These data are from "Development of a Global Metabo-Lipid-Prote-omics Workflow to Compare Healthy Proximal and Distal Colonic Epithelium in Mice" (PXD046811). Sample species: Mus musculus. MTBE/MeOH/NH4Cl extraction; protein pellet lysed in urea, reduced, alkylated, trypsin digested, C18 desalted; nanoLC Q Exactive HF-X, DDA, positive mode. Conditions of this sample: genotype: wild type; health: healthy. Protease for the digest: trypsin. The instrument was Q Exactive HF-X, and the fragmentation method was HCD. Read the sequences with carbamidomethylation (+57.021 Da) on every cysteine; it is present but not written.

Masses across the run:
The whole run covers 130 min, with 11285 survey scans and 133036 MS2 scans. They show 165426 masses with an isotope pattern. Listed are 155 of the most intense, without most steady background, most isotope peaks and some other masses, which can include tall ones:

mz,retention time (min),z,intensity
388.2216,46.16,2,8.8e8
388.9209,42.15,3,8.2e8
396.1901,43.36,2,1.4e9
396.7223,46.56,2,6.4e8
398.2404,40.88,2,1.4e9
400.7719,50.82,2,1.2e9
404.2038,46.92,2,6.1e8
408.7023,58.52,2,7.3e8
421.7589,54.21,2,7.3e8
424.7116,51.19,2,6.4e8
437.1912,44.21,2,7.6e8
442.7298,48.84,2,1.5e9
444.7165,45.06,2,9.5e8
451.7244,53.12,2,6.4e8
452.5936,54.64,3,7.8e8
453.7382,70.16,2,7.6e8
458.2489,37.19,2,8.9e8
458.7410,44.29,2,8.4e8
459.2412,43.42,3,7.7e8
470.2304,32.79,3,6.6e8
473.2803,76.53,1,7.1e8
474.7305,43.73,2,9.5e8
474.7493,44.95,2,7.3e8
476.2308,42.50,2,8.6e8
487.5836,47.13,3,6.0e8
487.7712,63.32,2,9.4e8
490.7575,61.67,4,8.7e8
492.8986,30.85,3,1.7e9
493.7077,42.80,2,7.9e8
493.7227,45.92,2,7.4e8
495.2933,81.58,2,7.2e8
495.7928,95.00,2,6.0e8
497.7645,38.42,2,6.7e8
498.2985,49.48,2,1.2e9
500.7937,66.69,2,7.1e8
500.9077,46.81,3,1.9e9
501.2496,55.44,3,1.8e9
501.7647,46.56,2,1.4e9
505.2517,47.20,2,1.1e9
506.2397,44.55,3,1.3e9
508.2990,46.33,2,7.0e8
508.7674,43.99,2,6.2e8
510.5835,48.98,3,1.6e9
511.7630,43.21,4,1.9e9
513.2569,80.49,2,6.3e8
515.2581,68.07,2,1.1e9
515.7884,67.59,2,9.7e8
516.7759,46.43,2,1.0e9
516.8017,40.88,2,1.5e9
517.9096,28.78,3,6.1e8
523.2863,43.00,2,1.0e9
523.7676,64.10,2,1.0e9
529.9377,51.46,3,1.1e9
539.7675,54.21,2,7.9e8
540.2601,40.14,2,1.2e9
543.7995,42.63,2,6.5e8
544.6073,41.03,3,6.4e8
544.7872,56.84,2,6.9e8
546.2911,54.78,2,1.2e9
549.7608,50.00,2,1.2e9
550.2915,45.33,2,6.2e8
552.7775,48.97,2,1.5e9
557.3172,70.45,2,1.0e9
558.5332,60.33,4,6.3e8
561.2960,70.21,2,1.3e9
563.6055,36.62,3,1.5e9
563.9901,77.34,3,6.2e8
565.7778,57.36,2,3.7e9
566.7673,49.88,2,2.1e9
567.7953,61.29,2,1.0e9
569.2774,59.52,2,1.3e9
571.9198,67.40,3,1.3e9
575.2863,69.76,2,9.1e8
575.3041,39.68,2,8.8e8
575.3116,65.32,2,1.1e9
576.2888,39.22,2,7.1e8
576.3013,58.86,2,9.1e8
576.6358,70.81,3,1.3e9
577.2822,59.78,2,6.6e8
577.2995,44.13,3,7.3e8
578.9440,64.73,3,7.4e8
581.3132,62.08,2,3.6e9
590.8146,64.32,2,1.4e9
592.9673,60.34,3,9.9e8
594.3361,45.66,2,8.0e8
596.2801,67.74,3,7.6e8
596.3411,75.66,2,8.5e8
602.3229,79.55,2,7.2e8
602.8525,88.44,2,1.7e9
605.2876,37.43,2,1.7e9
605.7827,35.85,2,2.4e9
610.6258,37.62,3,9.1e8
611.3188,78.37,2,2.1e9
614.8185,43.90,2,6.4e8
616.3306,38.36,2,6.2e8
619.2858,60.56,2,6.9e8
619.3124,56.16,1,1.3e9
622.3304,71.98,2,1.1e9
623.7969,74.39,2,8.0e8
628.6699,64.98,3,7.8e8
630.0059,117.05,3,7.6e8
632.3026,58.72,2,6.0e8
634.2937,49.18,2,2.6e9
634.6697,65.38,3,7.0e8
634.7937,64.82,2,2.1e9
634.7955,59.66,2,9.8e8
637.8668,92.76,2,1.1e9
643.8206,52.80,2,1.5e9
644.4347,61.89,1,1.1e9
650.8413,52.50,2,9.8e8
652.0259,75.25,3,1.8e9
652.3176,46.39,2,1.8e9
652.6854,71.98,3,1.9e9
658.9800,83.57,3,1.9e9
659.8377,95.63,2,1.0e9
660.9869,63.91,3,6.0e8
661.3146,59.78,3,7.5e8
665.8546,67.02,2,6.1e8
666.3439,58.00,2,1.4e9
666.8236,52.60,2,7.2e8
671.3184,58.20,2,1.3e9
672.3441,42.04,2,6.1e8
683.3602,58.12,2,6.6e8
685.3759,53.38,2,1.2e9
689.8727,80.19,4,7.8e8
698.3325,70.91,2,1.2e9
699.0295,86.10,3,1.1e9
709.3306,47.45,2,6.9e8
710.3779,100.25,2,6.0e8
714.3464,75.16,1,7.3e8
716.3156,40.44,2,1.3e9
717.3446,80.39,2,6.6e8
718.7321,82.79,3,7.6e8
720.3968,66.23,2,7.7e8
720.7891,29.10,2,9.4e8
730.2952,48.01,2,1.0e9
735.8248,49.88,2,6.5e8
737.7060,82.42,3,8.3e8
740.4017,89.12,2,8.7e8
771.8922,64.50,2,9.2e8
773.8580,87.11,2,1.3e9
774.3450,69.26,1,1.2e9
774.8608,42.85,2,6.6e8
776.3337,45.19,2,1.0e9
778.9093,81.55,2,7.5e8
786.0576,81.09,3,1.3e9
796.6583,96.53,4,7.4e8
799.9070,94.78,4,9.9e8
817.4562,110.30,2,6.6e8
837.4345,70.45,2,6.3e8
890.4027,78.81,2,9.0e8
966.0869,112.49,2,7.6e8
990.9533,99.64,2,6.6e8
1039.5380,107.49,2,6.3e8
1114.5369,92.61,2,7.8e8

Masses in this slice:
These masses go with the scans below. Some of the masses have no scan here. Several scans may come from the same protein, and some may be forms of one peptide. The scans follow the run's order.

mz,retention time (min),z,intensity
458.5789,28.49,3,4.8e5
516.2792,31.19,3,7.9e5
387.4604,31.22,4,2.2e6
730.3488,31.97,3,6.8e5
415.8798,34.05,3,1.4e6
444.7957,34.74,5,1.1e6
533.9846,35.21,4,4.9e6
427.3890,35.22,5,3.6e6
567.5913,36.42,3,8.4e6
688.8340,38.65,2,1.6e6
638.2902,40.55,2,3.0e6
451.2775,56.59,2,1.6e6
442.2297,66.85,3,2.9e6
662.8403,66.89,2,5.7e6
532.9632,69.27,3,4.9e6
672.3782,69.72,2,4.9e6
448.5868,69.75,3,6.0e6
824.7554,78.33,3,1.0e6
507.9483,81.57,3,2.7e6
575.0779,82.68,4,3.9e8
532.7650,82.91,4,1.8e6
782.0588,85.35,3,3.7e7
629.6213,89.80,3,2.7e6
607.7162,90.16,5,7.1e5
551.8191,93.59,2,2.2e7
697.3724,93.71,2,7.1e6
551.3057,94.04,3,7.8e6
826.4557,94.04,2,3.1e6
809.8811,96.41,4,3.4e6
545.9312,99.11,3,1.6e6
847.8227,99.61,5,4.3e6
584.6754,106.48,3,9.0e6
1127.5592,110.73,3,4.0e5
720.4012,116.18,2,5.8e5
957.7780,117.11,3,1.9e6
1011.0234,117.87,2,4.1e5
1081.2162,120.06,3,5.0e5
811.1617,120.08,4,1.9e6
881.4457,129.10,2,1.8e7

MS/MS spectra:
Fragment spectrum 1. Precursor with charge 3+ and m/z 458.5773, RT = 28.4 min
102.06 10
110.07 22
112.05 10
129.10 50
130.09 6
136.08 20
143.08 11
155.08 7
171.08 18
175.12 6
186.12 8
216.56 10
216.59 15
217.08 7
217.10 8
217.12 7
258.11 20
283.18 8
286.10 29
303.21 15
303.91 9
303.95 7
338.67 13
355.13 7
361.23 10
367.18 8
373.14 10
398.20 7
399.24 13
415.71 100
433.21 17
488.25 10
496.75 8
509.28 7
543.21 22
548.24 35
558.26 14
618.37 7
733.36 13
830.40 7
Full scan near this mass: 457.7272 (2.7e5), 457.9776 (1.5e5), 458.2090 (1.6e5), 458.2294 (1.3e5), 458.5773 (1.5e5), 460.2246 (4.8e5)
Fragment matches: y1 (175.12); y2 (303.21); y8²⁺ (488.25); b5 (399.24); immonium E (102.06)
Best hit: KAGAAPMETVDKR
Est. probability: 90%
Protein: Selenoprotein H (Selenoh, Q3UQA7)

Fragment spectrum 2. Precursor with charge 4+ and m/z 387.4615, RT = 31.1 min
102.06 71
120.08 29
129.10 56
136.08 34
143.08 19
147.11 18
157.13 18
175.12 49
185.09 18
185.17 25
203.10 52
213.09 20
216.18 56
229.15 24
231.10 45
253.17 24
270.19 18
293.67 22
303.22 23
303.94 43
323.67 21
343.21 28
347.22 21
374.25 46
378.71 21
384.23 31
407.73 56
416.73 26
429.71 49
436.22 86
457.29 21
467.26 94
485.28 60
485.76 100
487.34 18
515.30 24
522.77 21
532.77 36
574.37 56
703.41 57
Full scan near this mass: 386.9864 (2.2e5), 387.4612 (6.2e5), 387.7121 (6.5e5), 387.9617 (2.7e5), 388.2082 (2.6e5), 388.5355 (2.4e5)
Fragment matches: y1 (175.12); y2 (303.22); y3 (374.25); y4 (487.34); y5 (574.37); y6 (703.41); y7²⁺ (416.73); y8²⁺ (467.26); b2 (270.19); b3 (384.23); b4 (485.28); y6-H2O²⁺ (343.21); y7-H2O²⁺ (407.73); y9-H2O²⁺ (522.77); b2-NH3 (253.17); a4 (457.29); immonium E (102.06)
Best hit: LRNTETEESLAKR
Est. probability: 99%
Protein: Guanylate kinase (Guk1, Q64520)

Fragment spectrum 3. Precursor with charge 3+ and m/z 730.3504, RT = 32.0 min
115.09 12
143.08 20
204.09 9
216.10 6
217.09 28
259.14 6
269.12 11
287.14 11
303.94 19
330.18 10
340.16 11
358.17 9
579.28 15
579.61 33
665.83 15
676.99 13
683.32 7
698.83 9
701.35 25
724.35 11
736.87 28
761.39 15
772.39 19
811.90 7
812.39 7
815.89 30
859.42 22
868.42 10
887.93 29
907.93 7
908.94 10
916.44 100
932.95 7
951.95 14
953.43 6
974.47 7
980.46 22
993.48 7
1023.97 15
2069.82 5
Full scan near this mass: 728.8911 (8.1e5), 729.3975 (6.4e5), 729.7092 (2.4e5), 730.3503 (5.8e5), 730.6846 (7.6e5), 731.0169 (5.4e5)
Fragment matches: y9 (761.39); y15²⁺ (665.83); y16²⁺ (701.35); y17²⁺ (736.87); y18²⁺ (772.39); y19²⁺ (815.89); y20²⁺ (859.42); y21²⁺ (887.93); y22²⁺ (916.44); y23²⁺ (951.95); y24²⁺ (980.46); y25²⁺ (1023.97); b2 (143.08); b4 (287.14); b5 (358.17); y22-NH3²⁺ (907.93); b4-H2O (269.12); b5-H2O (340.16); a2 (115.09); a4 (259.14); a5 (330.18); precursor-H2O³⁺ (724.35); ASG internal (216.10)
Best hit: AASGAGGSSAAAGSRPGDGGSLGSGAR
Est. probability: 90%
Protein: Protein CDV3 (Cdv3, Q4VAA2)

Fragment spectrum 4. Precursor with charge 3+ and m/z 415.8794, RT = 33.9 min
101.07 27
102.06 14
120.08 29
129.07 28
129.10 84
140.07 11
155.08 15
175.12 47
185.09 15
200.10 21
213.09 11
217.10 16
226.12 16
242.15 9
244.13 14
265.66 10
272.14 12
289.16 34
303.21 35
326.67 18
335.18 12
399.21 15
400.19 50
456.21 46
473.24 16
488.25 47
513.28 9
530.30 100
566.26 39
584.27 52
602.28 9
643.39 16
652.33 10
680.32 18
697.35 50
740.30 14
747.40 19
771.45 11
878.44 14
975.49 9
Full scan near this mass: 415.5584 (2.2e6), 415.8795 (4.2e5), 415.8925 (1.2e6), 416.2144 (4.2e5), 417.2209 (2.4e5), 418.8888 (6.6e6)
Compared with scan 1, this peptide measures about 128.09 Da lighter. Shared peaks include that scan's y1, y2 and y8²⁺.
Fragment matches: y1 (175.12); y2 (303.21); y6 (747.40); y7 (878.44); y8 (975.49); y8²⁺ (488.25); b2 (129.07); b3 (200.10); a2 (101.07); immonium E (102.06)
Best hit: AGAAPMETVDKR
Est. probability: 99%
Protein: Selenoprotein H (Selenoh, Q3UQA7)

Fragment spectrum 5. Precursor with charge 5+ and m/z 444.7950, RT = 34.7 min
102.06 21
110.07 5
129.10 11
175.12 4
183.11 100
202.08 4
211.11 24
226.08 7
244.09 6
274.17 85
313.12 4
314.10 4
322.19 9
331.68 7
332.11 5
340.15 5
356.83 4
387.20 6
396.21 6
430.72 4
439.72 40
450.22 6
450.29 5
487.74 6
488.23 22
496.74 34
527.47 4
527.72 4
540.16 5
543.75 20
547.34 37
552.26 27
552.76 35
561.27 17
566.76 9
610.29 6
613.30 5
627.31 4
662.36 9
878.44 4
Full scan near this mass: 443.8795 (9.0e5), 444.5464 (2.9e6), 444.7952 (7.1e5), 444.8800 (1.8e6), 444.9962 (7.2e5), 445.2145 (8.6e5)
Fragment matches: y4 (450.22); y5 (613.30); immonium H (110.07)
Best hit: LMDHGQSHPDDKDMYSTRS
Est. probability: 60%
Protein: MICOS complex subunit Mic27 (Apool, Q78IK4), if the peptide is right

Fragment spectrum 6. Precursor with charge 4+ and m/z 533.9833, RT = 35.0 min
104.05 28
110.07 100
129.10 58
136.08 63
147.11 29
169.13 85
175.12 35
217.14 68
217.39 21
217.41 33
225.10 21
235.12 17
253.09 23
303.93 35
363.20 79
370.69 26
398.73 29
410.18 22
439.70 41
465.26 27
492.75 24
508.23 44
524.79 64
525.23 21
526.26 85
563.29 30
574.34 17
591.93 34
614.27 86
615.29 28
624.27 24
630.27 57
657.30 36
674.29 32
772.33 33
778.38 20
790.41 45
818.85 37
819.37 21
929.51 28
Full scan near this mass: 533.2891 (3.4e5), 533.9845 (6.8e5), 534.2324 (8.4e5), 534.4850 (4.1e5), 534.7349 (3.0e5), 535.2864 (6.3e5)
Fragment matches: y1 (175.12); y3 (363.20); y4 (526.26); y5 (657.30); y6 (772.33); y8²⁺ (508.23); y10²⁺ (614.27); y14²⁺ (818.85); y15³⁺ (591.93); y16³⁺ (630.27); y11-NH3²⁺ (674.29); a2 (217.14); SH internal (225.10); HP internal (235.12); DH internal (253.09); HGQS internal (410.18); immonium M (104.05); immonium H (110.07); immonium Y (136.08)
Best hit: LMDHGQSHPDDKDMYSTR
Est. probability: 99%
Protein: MICOS complex subunit Mic27 (Apool, Q78IK4)

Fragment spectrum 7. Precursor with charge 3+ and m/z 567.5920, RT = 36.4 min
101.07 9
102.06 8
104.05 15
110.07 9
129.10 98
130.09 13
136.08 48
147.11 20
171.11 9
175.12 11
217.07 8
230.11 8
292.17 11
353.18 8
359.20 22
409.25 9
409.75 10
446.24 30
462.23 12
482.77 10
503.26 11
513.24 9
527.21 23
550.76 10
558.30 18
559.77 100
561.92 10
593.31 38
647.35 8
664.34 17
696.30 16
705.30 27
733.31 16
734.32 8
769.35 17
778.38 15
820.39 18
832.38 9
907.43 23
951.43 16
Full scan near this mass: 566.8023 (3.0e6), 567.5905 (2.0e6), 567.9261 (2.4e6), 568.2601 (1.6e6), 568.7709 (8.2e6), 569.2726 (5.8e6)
Fragment matches: y1 (147.11); y3 (462.23); y5²⁺ (353.18); y6 (820.39); y7 (951.43); y11²⁺ (705.30); y12²⁺ (769.35); y12³⁺ (513.24); b2 (292.17); y1-H2O (129.10); y1-NH3 (130.09); y11-H2O²⁺ (696.30); b6-NH3 (733.31); precursor-NH3³⁺ (561.92); immonium Q (101.07); immonium E (102.06); immonium M (104.05); immonium Y (136.08)
Best hit: YKENSQMDDKWEK
Est. probability: 99%
Protein: Vacuolar protein sorting-associated protein 35 (Vps35, Q9EQH3)

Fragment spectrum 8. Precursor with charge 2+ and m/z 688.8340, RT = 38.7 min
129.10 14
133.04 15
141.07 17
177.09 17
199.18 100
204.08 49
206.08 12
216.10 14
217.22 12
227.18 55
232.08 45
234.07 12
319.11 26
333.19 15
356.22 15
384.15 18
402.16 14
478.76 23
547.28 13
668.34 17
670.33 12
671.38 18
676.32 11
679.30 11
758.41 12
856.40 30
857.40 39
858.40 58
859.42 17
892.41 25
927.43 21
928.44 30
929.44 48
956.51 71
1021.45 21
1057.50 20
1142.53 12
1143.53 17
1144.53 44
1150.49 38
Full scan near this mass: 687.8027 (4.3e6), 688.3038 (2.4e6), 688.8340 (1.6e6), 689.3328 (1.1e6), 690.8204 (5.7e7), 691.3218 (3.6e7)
Fragment matches: y2 (177.09); y6 (547.28); y7 (676.32); y9 (892.41); y10 (1021.45); y11 (1150.49); b2 (227.18); b3 (356.22); y5-NH3 (402.16); a2 (199.18)
Best hit: LLEESEEKGANSA
Est. probability: 99%
Protein: MCG1034862 (Pigbos1, A0A5F8MPY0)
Likely co-fragmented peptide: CASQAGMTAYGTR (2+), giving b2 (232.08); b3 (319.11); y3 (333.19); y6 (668.34); y8 (856.40); y9 (927.43); y11 (1142.53)

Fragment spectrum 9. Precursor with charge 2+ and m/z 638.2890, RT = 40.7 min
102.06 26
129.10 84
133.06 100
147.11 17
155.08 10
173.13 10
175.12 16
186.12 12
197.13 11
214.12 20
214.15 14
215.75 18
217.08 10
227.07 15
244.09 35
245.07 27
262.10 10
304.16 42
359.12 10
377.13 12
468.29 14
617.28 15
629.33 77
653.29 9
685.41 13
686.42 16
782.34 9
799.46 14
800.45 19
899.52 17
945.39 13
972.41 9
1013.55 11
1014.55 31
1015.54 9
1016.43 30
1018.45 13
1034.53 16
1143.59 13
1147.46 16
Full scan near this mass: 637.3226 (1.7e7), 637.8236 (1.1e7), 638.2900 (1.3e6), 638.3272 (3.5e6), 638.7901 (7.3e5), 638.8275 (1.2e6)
Fragment matches: y1 (175.12); y2 (304.16); y5 (653.29); y6 (782.34); y7 (945.39); y8 (1016.43); y9 (1147.46); b8 (972.41); immonium E (102.06)
Best hit: KMAYEYADER
Est. probability: 99%
Protein: Small ribosomal subunit protein uS14m (Mrps14, Q9CR88)

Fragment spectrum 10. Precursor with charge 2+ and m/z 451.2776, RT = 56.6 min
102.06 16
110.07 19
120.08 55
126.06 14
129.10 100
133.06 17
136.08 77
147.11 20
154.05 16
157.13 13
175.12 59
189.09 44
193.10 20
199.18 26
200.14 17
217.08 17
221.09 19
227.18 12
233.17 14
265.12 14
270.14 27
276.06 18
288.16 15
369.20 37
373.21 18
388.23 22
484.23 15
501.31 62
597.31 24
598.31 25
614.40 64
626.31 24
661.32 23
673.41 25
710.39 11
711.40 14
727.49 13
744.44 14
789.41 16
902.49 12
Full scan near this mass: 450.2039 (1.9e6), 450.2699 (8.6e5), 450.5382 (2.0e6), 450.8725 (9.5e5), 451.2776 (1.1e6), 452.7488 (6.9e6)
Fragment matches: y1 (175.12); y3 (388.23); y4 (501.31); y5 (614.40); y6 (727.49); b3 (288.16); b3-H2O (270.14)
Best hit: SSIIIVNR
Est. probability: 99%
Protein: 2-hydroxyacyl-CoA lyase 2 (Ilvbl, Q8BU33)
Likely co-fragmented peptide: SEDCFILDHGR (3+), giving b2 (217.08); y3 (369.20); y4 (484.23); y5 (597.31); y6 (710.39)

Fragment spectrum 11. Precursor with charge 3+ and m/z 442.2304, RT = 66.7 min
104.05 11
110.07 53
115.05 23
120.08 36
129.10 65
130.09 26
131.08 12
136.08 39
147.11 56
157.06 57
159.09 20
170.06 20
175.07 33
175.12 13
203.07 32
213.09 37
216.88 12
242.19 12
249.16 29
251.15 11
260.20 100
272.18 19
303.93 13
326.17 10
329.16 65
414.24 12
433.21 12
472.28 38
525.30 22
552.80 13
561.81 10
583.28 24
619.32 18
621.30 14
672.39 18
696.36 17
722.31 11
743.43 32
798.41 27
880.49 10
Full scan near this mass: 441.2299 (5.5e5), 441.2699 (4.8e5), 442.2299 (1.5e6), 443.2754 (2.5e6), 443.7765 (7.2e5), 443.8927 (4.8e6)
Fragment matches: y1 (147.11); y2 (260.20); y4 (472.28); y6 (672.39); y7 (743.43); y8 (880.49); y10²⁺ (561.81); y11²⁺ (619.32); b2 (203.07); y1-H2O (129.10); y1-NH3 (130.09); y2-H2O (242.19); y10-H2O²⁺ (552.80); b7-H2O (722.31); a2 (175.07); PD internal (213.09); IH internal (251.15); LPD internal (326.17); immonium H (110.07)
Best hit: SDEIHASLPDLK
Est. probability: 99%
Protein: MICOS complex subunit Mic27 (Apool, Q78IK4)

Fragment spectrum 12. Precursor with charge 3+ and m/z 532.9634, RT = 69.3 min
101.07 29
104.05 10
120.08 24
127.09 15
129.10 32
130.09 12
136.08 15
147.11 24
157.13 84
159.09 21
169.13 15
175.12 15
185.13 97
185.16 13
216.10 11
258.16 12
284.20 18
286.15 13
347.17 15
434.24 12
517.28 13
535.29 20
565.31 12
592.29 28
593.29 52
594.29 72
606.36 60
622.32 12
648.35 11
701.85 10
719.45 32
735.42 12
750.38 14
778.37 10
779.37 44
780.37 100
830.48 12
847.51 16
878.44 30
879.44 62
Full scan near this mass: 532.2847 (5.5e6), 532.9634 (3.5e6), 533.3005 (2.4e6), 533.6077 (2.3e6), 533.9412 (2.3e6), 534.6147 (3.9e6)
Fragment matches: y1 (147.11); y5 (606.36); y6 (719.45); y7 (847.51); b4 (434.24); b5 (535.29); b6 (622.32); b7 (750.38); b8 (878.44); y1-H2O (129.10); y1-NH3 (130.09); y7-NH3 (830.48); b5-H2O (517.28); FQA internal (347.17); immonium Q (101.07); immonium F (120.08); immonium Y (136.08)
Best hit: KAYATSQQIFQAIK
Est. probability: 99%
Protein: MICOS complex subunit Mic27 (Apool, Q78IK4)

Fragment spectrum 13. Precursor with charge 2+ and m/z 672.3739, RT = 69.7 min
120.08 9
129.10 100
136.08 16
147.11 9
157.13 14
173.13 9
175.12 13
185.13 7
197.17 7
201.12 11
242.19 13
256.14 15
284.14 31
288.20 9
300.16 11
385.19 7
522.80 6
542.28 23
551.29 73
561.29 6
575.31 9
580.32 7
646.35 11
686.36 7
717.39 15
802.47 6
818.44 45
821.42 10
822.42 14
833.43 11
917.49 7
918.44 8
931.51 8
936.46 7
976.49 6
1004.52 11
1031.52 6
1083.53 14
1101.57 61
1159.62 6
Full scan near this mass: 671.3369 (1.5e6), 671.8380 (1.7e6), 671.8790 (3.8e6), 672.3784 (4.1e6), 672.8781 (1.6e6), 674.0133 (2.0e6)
Fragment matches: y1 (147.11); y5 (561.29); y7 (802.47); y8 (931.51); y9²⁺ (522.80); y10 (1159.62); y10²⁺ (580.32); b2 (185.13); b3 (300.16); b5 (542.28); y1-H2O (129.10); a2 (157.13)
Best hit: ALDLELKGDIEK
Est. probability: 99%
Protein: Annexin A1 (Anxa1, P10107)

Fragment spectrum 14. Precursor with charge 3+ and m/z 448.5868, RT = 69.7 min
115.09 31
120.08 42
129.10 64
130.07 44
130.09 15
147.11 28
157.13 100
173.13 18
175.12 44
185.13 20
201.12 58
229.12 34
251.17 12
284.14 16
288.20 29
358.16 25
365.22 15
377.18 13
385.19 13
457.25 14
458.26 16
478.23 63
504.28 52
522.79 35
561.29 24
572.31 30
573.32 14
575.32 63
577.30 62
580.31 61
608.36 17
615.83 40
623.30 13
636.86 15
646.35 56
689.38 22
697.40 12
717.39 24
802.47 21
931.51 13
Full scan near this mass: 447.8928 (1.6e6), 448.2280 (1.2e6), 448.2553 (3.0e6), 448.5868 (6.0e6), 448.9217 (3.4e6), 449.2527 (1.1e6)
The same neutral mass as scan 13, in a different charge state and at about the same time. Shared peaks include that scan's b2, y1, y5, y7, y8 and y10²⁺.
Fragment matches: y1 (147.11); y5 (561.29); y6 (689.38); y7 (802.47); y8 (931.51); y10²⁺ (580.31); y11²⁺ (636.86); b2 (185.13); y1-H2O (129.10); y1-NH3 (130.09); y8-H2O²⁺ (457.25); a2 (157.13); DLE internal (358.16)
Best hit: ALDLELKGDIEK
Est. probability: 99%
Protein: Annexin A1 (Anxa1, P10107)

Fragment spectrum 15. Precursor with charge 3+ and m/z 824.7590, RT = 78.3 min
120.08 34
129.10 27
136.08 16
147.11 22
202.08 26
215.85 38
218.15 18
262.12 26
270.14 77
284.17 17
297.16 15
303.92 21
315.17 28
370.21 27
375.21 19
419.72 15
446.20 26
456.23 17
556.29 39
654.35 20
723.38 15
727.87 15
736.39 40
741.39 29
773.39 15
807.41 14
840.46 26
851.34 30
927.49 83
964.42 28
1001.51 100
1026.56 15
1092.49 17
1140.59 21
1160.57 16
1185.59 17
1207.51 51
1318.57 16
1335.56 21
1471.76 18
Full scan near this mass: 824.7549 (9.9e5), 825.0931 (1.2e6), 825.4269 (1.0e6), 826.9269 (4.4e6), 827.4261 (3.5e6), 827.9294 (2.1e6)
Fragment matches: y1 (147.11); y2 (284.17); y8 (840.46); y9 (927.49); y10 (1026.56); y11 (1140.59); y14 (1471.76); y14²⁺ (736.39); b8 (654.35); b9 (741.39); b10²⁺ (419.72); b11 (1001.51); b13 (1185.59); b16²⁺ (773.39); y1-H2O (129.10); y14-NH3²⁺ (727.87); b9-H2O (723.38); FN internal (262.12); GSAV internal (315.17); PSFN internal (446.20); immonium F (120.08); immonium Y (136.08)
Best hit: KGGPGSAVSPYPSFNVSSDVAALHK
Est. probability: 90%
Protein: Annexin A1 (Anxa1, P10107)

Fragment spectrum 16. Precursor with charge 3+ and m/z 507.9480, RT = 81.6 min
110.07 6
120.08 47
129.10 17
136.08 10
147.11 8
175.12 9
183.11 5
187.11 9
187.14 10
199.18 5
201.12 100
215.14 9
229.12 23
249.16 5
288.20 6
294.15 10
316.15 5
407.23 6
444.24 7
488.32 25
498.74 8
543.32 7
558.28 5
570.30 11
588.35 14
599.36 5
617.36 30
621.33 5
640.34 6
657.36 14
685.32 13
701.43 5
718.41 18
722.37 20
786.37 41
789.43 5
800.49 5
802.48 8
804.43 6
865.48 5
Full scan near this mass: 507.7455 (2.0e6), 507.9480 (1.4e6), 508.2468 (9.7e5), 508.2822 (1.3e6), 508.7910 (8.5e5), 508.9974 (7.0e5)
Fragment matches: y1 (175.12); y2 (288.20); y4 (488.32); y5 (617.36); y6 (718.41); y7 (865.48); b4 (444.24); b5 (543.32); b6 (657.36); b7 (804.43); y5-H2O (599.36); b6-NH3 (640.34); immonium F (120.08)
Best hit: KSVEVNFTESLLR
Est. probability: 99%
Protein: Programmed cell death protein 10 (Pdcd10, Q8VE70)
Likely co-fragmented peptide: DVTLGSVLGR (2+), giving b3 (316.15); y6 (588.35); y7 (701.43); y8 (802.48)

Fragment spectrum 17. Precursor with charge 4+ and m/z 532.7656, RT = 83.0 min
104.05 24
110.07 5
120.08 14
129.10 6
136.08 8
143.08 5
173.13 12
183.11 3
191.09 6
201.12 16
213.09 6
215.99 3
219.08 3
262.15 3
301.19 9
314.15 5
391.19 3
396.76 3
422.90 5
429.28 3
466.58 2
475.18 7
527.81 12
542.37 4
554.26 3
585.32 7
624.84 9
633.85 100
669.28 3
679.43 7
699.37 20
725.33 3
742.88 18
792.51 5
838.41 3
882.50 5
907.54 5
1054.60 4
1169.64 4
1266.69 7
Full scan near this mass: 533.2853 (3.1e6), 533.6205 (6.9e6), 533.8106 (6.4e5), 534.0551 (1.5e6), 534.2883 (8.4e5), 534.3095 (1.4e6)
Fragment matches: y2 (262.15); y3 (391.19); y4 (554.26); y5 (669.28); immonium H (110.07); immonium F (120.08); immonium Y (136.08)
Best hit: LKHFHPLFEYFDYESR
Est. probability: 90%
Protein: Vacuolar protein sorting-associated protein 35 (Vps35, Q9EQH3)

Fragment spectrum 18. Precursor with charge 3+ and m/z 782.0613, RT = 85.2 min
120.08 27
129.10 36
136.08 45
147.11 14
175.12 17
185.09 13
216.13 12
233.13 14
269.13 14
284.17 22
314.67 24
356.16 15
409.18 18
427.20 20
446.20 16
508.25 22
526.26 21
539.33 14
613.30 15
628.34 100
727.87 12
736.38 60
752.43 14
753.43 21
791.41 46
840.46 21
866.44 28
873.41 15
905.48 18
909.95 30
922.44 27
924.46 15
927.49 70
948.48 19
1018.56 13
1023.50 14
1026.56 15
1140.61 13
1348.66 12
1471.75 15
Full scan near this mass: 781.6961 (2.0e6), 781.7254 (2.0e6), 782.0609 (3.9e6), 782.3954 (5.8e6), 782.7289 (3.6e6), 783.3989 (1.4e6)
Compared with scan 15, the neutral mass is about 128.09 Da lighter. The peaks in common include that scan's y1, y2, y8, y9, y10, y11, y14 and y14²⁺. Shifted by that mass: that scan's b8 to 526.26 (b7 here), b9 to 613.30 (b8 here), b11 to 873.41 (b10 here).
Fragment matches: y1 (147.11); y2 (284.17); y5 (539.33); y7 (753.43); y8 (840.46); y9 (927.49); y10 (1026.56); y11 (1140.61); y14 (1471.75); y14²⁺ (736.38); y16²⁺ (866.44); y17²⁺ (909.95); b4 (269.13); b5 (356.16); b6 (427.20); b7 (526.26); b8 (613.30); b10 (873.41); y1-H2O (129.10); y14-NH3²⁺ (727.87); b6-H2O (409.18); b7-H2O (508.25); SP internal (185.09); PSFN internal (446.20); immonium F (120.08); immonium Y (136.08)
Best hit: GGPGSAVSPYPSFNVSSDVAALHK
Est. probability: 99%
Protein: Annexin A1 (Anxa1, P10107)

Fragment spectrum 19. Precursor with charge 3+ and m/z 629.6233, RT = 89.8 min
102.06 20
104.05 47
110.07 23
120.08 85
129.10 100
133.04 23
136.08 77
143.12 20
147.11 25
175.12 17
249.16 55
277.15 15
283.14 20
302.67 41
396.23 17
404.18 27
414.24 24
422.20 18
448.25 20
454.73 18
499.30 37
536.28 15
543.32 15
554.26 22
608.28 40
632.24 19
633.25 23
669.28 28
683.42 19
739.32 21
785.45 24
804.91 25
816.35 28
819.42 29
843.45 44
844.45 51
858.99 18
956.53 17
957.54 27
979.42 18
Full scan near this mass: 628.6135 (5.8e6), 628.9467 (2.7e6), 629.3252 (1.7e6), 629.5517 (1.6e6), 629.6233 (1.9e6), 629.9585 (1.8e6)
Fragment matches: y1 (175.12); y4 (554.26); y5 (669.28); y6 (816.35); y7 (979.42); b3 (422.20); b7²⁺ (454.73); b3-H2O (404.18); immonium E (102.06); immonium H (110.07); immonium F (120.08); immonium Y (136.08)
Best hit: HFHPLFEYFDYESR
Est. probability: 90%
Protein: Vacuolar protein sorting-associated protein 35 (Vps35, Q9EQH3)

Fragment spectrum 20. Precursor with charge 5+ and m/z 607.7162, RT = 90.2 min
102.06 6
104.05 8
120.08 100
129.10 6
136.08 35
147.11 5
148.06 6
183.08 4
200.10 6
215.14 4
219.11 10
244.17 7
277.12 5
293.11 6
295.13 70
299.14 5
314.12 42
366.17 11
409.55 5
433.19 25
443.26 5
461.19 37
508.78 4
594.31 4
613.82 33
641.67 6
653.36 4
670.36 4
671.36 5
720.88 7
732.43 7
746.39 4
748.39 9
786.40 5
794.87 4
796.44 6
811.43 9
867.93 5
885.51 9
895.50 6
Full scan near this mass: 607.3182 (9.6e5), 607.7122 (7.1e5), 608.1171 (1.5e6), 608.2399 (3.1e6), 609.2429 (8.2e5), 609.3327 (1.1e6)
Fragment matches: y5 (671.36); y10²⁺ (613.82); y10³⁺ (409.55); y11²⁺ (670.36); y12²⁺ (720.88); y13²⁺ (786.40); y14²⁺ (867.93); b7 (796.44); b8 (895.50); b10²⁺ (594.31); immonium E (102.06); immonium M (104.05); immonium Y (136.08)
Best hit: VVIHSPYVYEIYMTLPSENKHVYPR
Est. probability: 90%
Protein: Acyl-coenzyme A diphosphatase NUDT19 (Nudt19, P11930)

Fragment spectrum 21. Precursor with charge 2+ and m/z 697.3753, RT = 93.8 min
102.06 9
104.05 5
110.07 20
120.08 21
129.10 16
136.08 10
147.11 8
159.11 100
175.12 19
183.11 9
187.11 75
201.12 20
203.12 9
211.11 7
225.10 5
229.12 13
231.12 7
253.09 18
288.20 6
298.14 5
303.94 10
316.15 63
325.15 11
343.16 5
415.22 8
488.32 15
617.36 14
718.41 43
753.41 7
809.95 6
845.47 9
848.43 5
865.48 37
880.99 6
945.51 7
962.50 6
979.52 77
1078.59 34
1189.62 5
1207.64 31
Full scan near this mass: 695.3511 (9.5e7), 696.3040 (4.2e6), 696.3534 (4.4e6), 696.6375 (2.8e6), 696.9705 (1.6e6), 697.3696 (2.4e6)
Relative to scan 16, the neutral mass is about 128.09 Da lighter. The peaks in common include that scan's y1, y2, y4, y5, y6 and y7. Moved by the same mass: scan 16's b4 to 316.15 (b3 here), b5 to 415.22 (b4 here).
Fragment matches: y1 (175.12); y2 (288.20); y4 (488.32); y5 (617.36); y6 (718.41); y7 (865.48); y8 (979.52); y9 (1078.59); y10 (1207.64); b2 (187.11); b3 (316.15); b4 (415.22); y8-NH3 (962.50); y10-H2O (1189.62); b3-H2O (298.14); a2 (159.11); SL-H2O internal (183.11); SL internal (201.12); VE-H2O internal (211.11); VE internal (229.12); EVN-H2O internal (325.15); EVN internal (343.16); immonium E (102.06); immonium F (120.08)
Best hit: SVEVNFTESLLR
Est. probability: 90%
Protein: Programmed cell death protein 10 (Pdcd10, Q8VE70)

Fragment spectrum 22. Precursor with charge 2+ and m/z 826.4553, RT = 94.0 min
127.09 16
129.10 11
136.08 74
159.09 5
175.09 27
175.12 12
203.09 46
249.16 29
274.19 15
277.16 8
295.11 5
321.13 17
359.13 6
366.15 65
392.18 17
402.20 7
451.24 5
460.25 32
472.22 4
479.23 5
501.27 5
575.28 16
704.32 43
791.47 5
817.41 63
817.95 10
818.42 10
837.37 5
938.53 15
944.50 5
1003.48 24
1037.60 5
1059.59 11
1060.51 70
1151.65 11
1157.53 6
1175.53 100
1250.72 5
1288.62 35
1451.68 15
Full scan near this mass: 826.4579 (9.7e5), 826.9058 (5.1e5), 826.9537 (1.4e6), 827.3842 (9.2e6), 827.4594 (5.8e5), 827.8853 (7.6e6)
Fragment matches: y1 (175.12); y7 (791.47); y8 (938.53); y9 (1037.60); y10 (1151.65); y11 (1250.72); b4 (402.20); b5 (501.27); b9-H2O (944.50); precursor-NH3²⁺ (817.95)
Best hit: KGTDVNVFTTILTSR
Est. probability: 90%
Protein: Annexin A1 (Anxa1, P10107)
Likely co-fragmented peptide: AMYIDGWIEDGEVR (2+), giving b2 (203.09); y2 (274.19); b3 (366.15); y4 (460.25); b4 (479.23); y5 (575.28); y6 (704.32); y7 (817.41); b7 (837.37); y8 (1003.48); y9 (1060.51); y10 (1175.53); y11 (1288.62); y12 (1451.68)

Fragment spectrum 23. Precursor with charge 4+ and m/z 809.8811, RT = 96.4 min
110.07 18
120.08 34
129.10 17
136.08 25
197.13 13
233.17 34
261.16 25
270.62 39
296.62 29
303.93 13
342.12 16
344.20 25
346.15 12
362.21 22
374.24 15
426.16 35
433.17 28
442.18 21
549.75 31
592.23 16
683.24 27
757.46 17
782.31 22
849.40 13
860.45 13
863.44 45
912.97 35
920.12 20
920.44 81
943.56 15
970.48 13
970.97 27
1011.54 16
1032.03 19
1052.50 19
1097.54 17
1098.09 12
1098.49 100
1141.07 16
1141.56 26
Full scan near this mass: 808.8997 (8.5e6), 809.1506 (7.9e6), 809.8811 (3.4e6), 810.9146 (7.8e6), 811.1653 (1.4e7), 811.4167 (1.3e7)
Fragment matches: y3 (374.24); y7 (757.46); y9 (943.56); y15²⁺ (860.45); y18²⁺ (1032.03); y19²⁺ (1097.54); y20²⁺ (1141.07); b4 (426.16); b6 (683.24); b6²⁺ (342.12); b7 (782.31); b8²⁺ (442.18); y1-H2O (129.10); b8-H2O²⁺ (433.17); immonium H (110.07); immonium F (120.08); immonium Y (136.08); y20²⁺ iso1 (1141.56)
Best hit: HAGCPCVTASMDDIYFDHTISVGQVVNIK as its M+2 isotope
Est. probability: 90%
Protein: Acyl-coenzyme A thioesterase 11 (Acot11, Q8VHQ9)

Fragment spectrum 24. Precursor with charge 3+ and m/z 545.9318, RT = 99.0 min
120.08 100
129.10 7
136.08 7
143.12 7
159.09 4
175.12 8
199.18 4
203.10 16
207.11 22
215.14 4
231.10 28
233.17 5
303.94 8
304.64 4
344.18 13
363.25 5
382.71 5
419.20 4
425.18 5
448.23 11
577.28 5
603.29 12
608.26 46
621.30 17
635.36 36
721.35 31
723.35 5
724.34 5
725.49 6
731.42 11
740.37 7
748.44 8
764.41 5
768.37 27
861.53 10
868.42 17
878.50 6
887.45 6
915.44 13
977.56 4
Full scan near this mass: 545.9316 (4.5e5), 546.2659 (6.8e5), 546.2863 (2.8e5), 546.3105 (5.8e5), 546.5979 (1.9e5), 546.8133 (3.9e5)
Fragment matches: y1 (175.12); y3 (448.23); y4 (608.26); y4²⁺ (304.64); y5 (721.35); y6 (868.42); b3 (419.20); b5 (621.30); b6 (768.37); b7 (915.44); b5-H2O (603.29); a6 (740.37); TT internal (203.10); immonium F (120.08)
Best hit: RFDTTFFLCCLR
Est. probability: 99%
Protein: Acyl-coenzyme A diphosphatase NUDT19 (Nudt19, P11930)

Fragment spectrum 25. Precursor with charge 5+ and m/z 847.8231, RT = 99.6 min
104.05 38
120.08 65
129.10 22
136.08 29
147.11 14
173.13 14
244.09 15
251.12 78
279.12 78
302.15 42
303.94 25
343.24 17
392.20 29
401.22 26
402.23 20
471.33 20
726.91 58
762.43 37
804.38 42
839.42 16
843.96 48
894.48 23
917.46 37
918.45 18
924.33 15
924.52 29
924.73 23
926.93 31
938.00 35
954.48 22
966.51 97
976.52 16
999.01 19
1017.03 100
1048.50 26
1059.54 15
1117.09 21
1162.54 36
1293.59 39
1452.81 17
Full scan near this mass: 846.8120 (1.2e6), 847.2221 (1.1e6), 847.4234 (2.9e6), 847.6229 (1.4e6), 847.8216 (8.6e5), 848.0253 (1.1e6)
Fragment matches: none
Best hit: none found

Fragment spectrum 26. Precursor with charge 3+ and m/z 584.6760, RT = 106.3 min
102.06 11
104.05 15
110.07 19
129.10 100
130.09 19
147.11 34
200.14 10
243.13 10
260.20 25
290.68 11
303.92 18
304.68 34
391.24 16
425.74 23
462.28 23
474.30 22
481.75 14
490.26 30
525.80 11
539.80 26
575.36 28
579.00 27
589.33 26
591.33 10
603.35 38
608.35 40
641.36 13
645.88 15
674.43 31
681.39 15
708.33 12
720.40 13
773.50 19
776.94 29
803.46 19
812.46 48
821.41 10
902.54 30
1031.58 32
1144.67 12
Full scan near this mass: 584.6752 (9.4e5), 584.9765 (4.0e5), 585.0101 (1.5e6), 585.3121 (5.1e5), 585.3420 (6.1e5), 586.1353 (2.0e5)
Fragment matches: y1 (147.11); y2 (260.20); y3 (391.24); y4 (462.28); y5 (575.36); y6 (674.43); y7 (773.50); y8 (902.54); y9 (1031.58); y10 (1144.67); y11²⁺ (641.36); y13²⁺ (720.40); y14²⁺ (776.94); y15²⁺ (812.46); b2 (200.14); b6 (608.35); b6²⁺ (304.68); b8²⁺ (425.74); b9²⁺ (490.26); b10²⁺ (539.80); b11²⁺ (589.33); b12²⁺ (645.88); b13²⁺ (681.39); b15²⁺ (803.46); y1-H2O (129.10); y1-NH3 (130.09); b6-NH3 (591.33); b9-NH3²⁺ (481.75); precursor-NH3³⁺ (579.00); LE internal (243.13); immonium E (102.06); immonium M (104.05); immonium H (110.07)
Best hit: KALTGHLEEVVLAMLK
Est. probability: 99%
Protein: Annexin A1 (Anxa1, P10107)

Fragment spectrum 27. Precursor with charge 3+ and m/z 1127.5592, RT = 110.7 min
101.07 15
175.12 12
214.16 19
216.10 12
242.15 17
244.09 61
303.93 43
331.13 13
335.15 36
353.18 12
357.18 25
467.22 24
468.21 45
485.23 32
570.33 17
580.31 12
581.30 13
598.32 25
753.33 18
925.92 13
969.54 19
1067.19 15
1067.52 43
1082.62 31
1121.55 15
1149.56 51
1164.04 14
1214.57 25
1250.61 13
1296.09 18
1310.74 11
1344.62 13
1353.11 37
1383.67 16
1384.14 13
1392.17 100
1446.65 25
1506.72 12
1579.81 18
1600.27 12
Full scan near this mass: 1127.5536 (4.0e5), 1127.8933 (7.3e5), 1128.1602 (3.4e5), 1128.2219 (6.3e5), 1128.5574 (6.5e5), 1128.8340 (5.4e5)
Fragment matches: y1 (175.12); y19²⁺ (1149.56); y24²⁺ (1392.17); b2 (242.15); b4 (485.23); b5 (598.32); y24-NH3²⁺ (1383.67); b3-NH3 (353.18); b4-H2O (467.22); b4-NH3 (468.21); b5-H2O (580.31); b5-NH3 (581.30); b22-NH3²⁺ (1250.61); a1 (101.07); a2 (214.16); a5 (570.33); precursor-H2O³⁺ (1121.55); QD-CO internal (216.10); QD internal (244.09); IQD internal (357.18)
Best hit: QIQDLPSTSLPQMNLVEMYSLKDEMNSLR
Est. probability: 60%
Protein: Choline/ethanolamine kinase (Chkb, O55229), if the peptide is right

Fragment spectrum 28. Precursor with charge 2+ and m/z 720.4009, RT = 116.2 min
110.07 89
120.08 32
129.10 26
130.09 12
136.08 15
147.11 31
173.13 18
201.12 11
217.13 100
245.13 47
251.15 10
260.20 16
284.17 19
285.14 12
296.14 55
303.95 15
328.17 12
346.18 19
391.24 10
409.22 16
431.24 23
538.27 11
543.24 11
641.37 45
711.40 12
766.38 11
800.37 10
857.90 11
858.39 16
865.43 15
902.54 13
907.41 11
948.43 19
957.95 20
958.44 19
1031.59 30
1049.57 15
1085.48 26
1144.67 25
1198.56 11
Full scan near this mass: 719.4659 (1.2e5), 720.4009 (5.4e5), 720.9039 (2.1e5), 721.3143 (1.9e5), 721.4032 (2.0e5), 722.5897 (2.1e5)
Against scan 26, this peptide measures about 312.22 Da lighter. Shared peaks include scan 26's y1, y2, y3, y8, y9, y10 and y11²⁺. Shifted by that mass: that scan's b6 to 296.14 (b3 here).
Fragment matches: y1 (147.11); y2 (260.20); y3 (391.24); y8 (902.54); y9 (1031.59); y10 (1144.67); y11²⁺ (641.37); b3 (296.14); b4 (409.22); b5 (538.27); b7 (766.38); b8 (865.43); b10 (1049.57); y1-H2O (129.10); y1-NH3 (130.09); precursor-H2O²⁺ (711.40); HL internal (251.15); immonium H (110.07)
Best hit: TGHLEEVVLAMLK
Est. probability: 99%
Protein: Annexin A1 (Anxa1, P10107)

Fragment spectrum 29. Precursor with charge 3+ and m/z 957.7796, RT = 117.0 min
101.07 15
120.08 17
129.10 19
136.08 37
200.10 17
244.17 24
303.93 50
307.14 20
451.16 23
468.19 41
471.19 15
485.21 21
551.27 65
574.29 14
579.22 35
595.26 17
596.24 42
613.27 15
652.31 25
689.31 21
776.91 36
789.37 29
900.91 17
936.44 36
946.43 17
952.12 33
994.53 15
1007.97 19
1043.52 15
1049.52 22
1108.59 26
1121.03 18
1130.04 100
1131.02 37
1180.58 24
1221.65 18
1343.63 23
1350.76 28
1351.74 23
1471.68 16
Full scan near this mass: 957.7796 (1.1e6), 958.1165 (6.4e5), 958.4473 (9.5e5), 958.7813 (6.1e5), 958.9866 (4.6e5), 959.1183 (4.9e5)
Fragment matches: y2 (307.14); y4 (551.27); y5 (652.31); y6 (789.37); y7 (936.44); y8 (1049.52); y9 (1180.58); y10 (1343.63); y11 (1471.68); y14²⁺ (900.91); y16²⁺ (1007.97); y18²⁺ (1130.04); b2 (200.10); b5 (485.21); b6 (613.27); y1-H2O (129.10); y18-H2O²⁺ (1121.03); b5-NH3 (468.19); b6-H2O (595.26); b6-NH3 (596.24); a1 (101.07); PFTLD internal (574.29); PFTLDD internal (689.31); immonium F (120.08); immonium Y (136.08)
Best hit: QAGNNQPFTLDDVQYMIFHTPFCK
Est. probability: 99%
Protein: Hydroxymethylglutaryl-CoA synthase, mitochondrial (Hmgcs2, P54869)

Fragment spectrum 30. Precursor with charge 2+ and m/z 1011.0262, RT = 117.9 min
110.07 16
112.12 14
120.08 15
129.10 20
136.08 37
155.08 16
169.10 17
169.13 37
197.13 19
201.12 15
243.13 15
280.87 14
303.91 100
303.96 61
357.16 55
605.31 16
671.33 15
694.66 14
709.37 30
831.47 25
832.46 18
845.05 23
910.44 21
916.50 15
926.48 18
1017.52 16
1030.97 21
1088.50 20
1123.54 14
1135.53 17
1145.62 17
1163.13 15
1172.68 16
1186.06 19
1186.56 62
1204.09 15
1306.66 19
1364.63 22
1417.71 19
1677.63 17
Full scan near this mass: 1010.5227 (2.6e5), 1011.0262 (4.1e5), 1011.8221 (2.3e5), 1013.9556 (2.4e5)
Fragment matches: none
Best hit: unidentified

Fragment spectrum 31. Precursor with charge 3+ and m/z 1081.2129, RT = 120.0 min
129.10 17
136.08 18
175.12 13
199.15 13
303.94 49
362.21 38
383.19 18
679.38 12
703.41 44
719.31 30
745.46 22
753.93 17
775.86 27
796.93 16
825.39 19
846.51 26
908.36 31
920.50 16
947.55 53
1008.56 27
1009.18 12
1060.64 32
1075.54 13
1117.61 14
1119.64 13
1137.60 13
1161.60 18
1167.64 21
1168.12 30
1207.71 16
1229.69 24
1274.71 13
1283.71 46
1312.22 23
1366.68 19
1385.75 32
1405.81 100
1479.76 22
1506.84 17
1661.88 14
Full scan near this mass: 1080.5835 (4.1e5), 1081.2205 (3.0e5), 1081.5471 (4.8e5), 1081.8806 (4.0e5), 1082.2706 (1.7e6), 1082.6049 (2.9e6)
Fragment matches: y10 (1137.60); y12 (1366.68); y13 (1479.76); y14²⁺ (796.93); y21²⁺ (1167.64); y27³⁺ (1009.18); b8 (908.36); b13²⁺ (719.31); b14²⁺ (775.86); b15²⁺ (825.39); y1-H2O (129.10); precursor-NH3³⁺ (1075.54); immonium Y (136.08)
Best hit: TDMESSKEPGLFDLVIINDDLDKAYATLK
Est. probability: 90%
Protein: Guanylate kinase (Guk1, Q64520)

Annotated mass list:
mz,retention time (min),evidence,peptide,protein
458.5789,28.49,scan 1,KAGAAPMETVDKR,Selenoh
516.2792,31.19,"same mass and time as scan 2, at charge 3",LRNTETEESLAKR,Guk1
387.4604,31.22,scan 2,LRNTETEESLAKR,Guk1
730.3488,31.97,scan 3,AASGAGGSSAAAGSRPGDGGSLGSGAR,Cdv3
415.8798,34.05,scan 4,AGAAPMETVDKR,Selenoh
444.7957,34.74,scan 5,LMDHGQSHPDDKDMYSTRS (uncertain),"Apool, if the peptide is right"
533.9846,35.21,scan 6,LMDHGQSHPDDKDMYSTR,Apool
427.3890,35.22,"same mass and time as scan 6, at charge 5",LMDHGQSHPDDKDMYSTR,Apool
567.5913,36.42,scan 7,YKENSQMDDKWEK,Vps35
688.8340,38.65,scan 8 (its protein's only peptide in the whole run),LLEESEEKGANSA,Pigbos1 (rests on one peptide)
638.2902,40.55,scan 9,KMAYEYADER,Mrps14
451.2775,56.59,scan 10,SSIIIVNR,Ilvbl
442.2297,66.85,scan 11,SDEIHASLPDLK,Apool
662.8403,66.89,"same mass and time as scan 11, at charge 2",SDEIHASLPDLK,Apool
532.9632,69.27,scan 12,KAYATSQQIFQAIK,Apool
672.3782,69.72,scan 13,ALDLELKGDIEK,Anxa1
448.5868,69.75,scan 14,ALDLELKGDIEK,Anxa1
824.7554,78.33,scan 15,KGGPGSAVSPYPSFNVSSDVAALHK,Anxa1
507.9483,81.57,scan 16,KSVEVNFTESLLR,Pdcd10
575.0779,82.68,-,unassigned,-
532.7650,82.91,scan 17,LKHFHPLFEYFDYESR,Vps35
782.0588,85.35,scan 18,GGPGSAVSPYPSFNVSSDVAALHK,Anxa1
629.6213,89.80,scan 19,HFHPLFEYFDYESR,Vps35
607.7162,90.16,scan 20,VVIHSPYVYEIYMTLPSENKHVYPR,Nudt19
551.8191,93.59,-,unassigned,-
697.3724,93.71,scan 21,SVEVNFTESLLR,Pdcd10
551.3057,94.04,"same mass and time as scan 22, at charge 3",KGTDVNVFTTILTSR,Anxa1
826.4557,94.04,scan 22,KGTDVNVFTTILTSR,Anxa1
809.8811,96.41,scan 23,HAGCPCVTASMDDIYFDHTISVGQVVNIK as its M+2 isotope,Acot11
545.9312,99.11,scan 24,RFDTTFFLCCLR,Nudt19
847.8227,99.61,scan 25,unassigned,-
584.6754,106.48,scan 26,KALTGHLEEVVLAMLK,Anxa1
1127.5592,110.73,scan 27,QIQDLPSTSLPQMNLVEMYSLKDEMNSLR (uncertain),"Chkb, if the peptide is right"
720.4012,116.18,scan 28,TGHLEEVVLAMLK,Anxa1
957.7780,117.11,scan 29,QAGNNQPFTLDDVQYMIFHTPFCK,Hmgcs2
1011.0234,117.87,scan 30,unassigned,-
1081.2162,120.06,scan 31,TDMESSKEPGLFDLVIINDDLDKAYATLK,Guk1
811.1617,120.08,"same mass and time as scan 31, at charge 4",TDMESSKEPGLFDLVIINDDLDKAYATLK,Guk1
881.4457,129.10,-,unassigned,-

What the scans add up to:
- Scans 1 and 4: 2 peptides of Selenoprotein H (Selenoh, Q3UQA7). These scans cover residues 9-21 of its 116 residues.
- Scans 2 and 31: 2 peptides of Guanylate kinase (Guk1, Q64520). These scans cover residues 136-148 and 154-182 of its 198 residues.
- Scans 6, 11 and 12: 3 peptides of MICOS complex subunit Mic27 (Apool, Q78IK4). These scans cover residues 167-180, 204-215 and 247-264 of its 265 residues. Scan 5 may belong here too.
- Scans 7, 17 and 19: 3 peptides of Vacuolar protein sorting-associated protein 35 (Vps35, Q9EQH3). These scans cover residues 418-433 and 543-555 of its 796 residues.
- Scans 13, 14, 15, 18, 22, 26 and 28: 6 peptides of Annexin A1 (Anxa1, P10107). These scans cover residues 29-53, 98-113, 214-228 and 251-262 of its 346 residues.
- Scans 16 and 21: 2 peptides of Programmed cell death protein 10 (Pdcd10, Q8VE70). These scans cover residues 70-82 of its 212 residues.
- Scans 20 and 24: 2 peptides of Acyl-coenzyme A diphosphatase NUDT19 (Nudt19, P11930). These scans cover residues 190-201 and 321-345 of its 357 residues.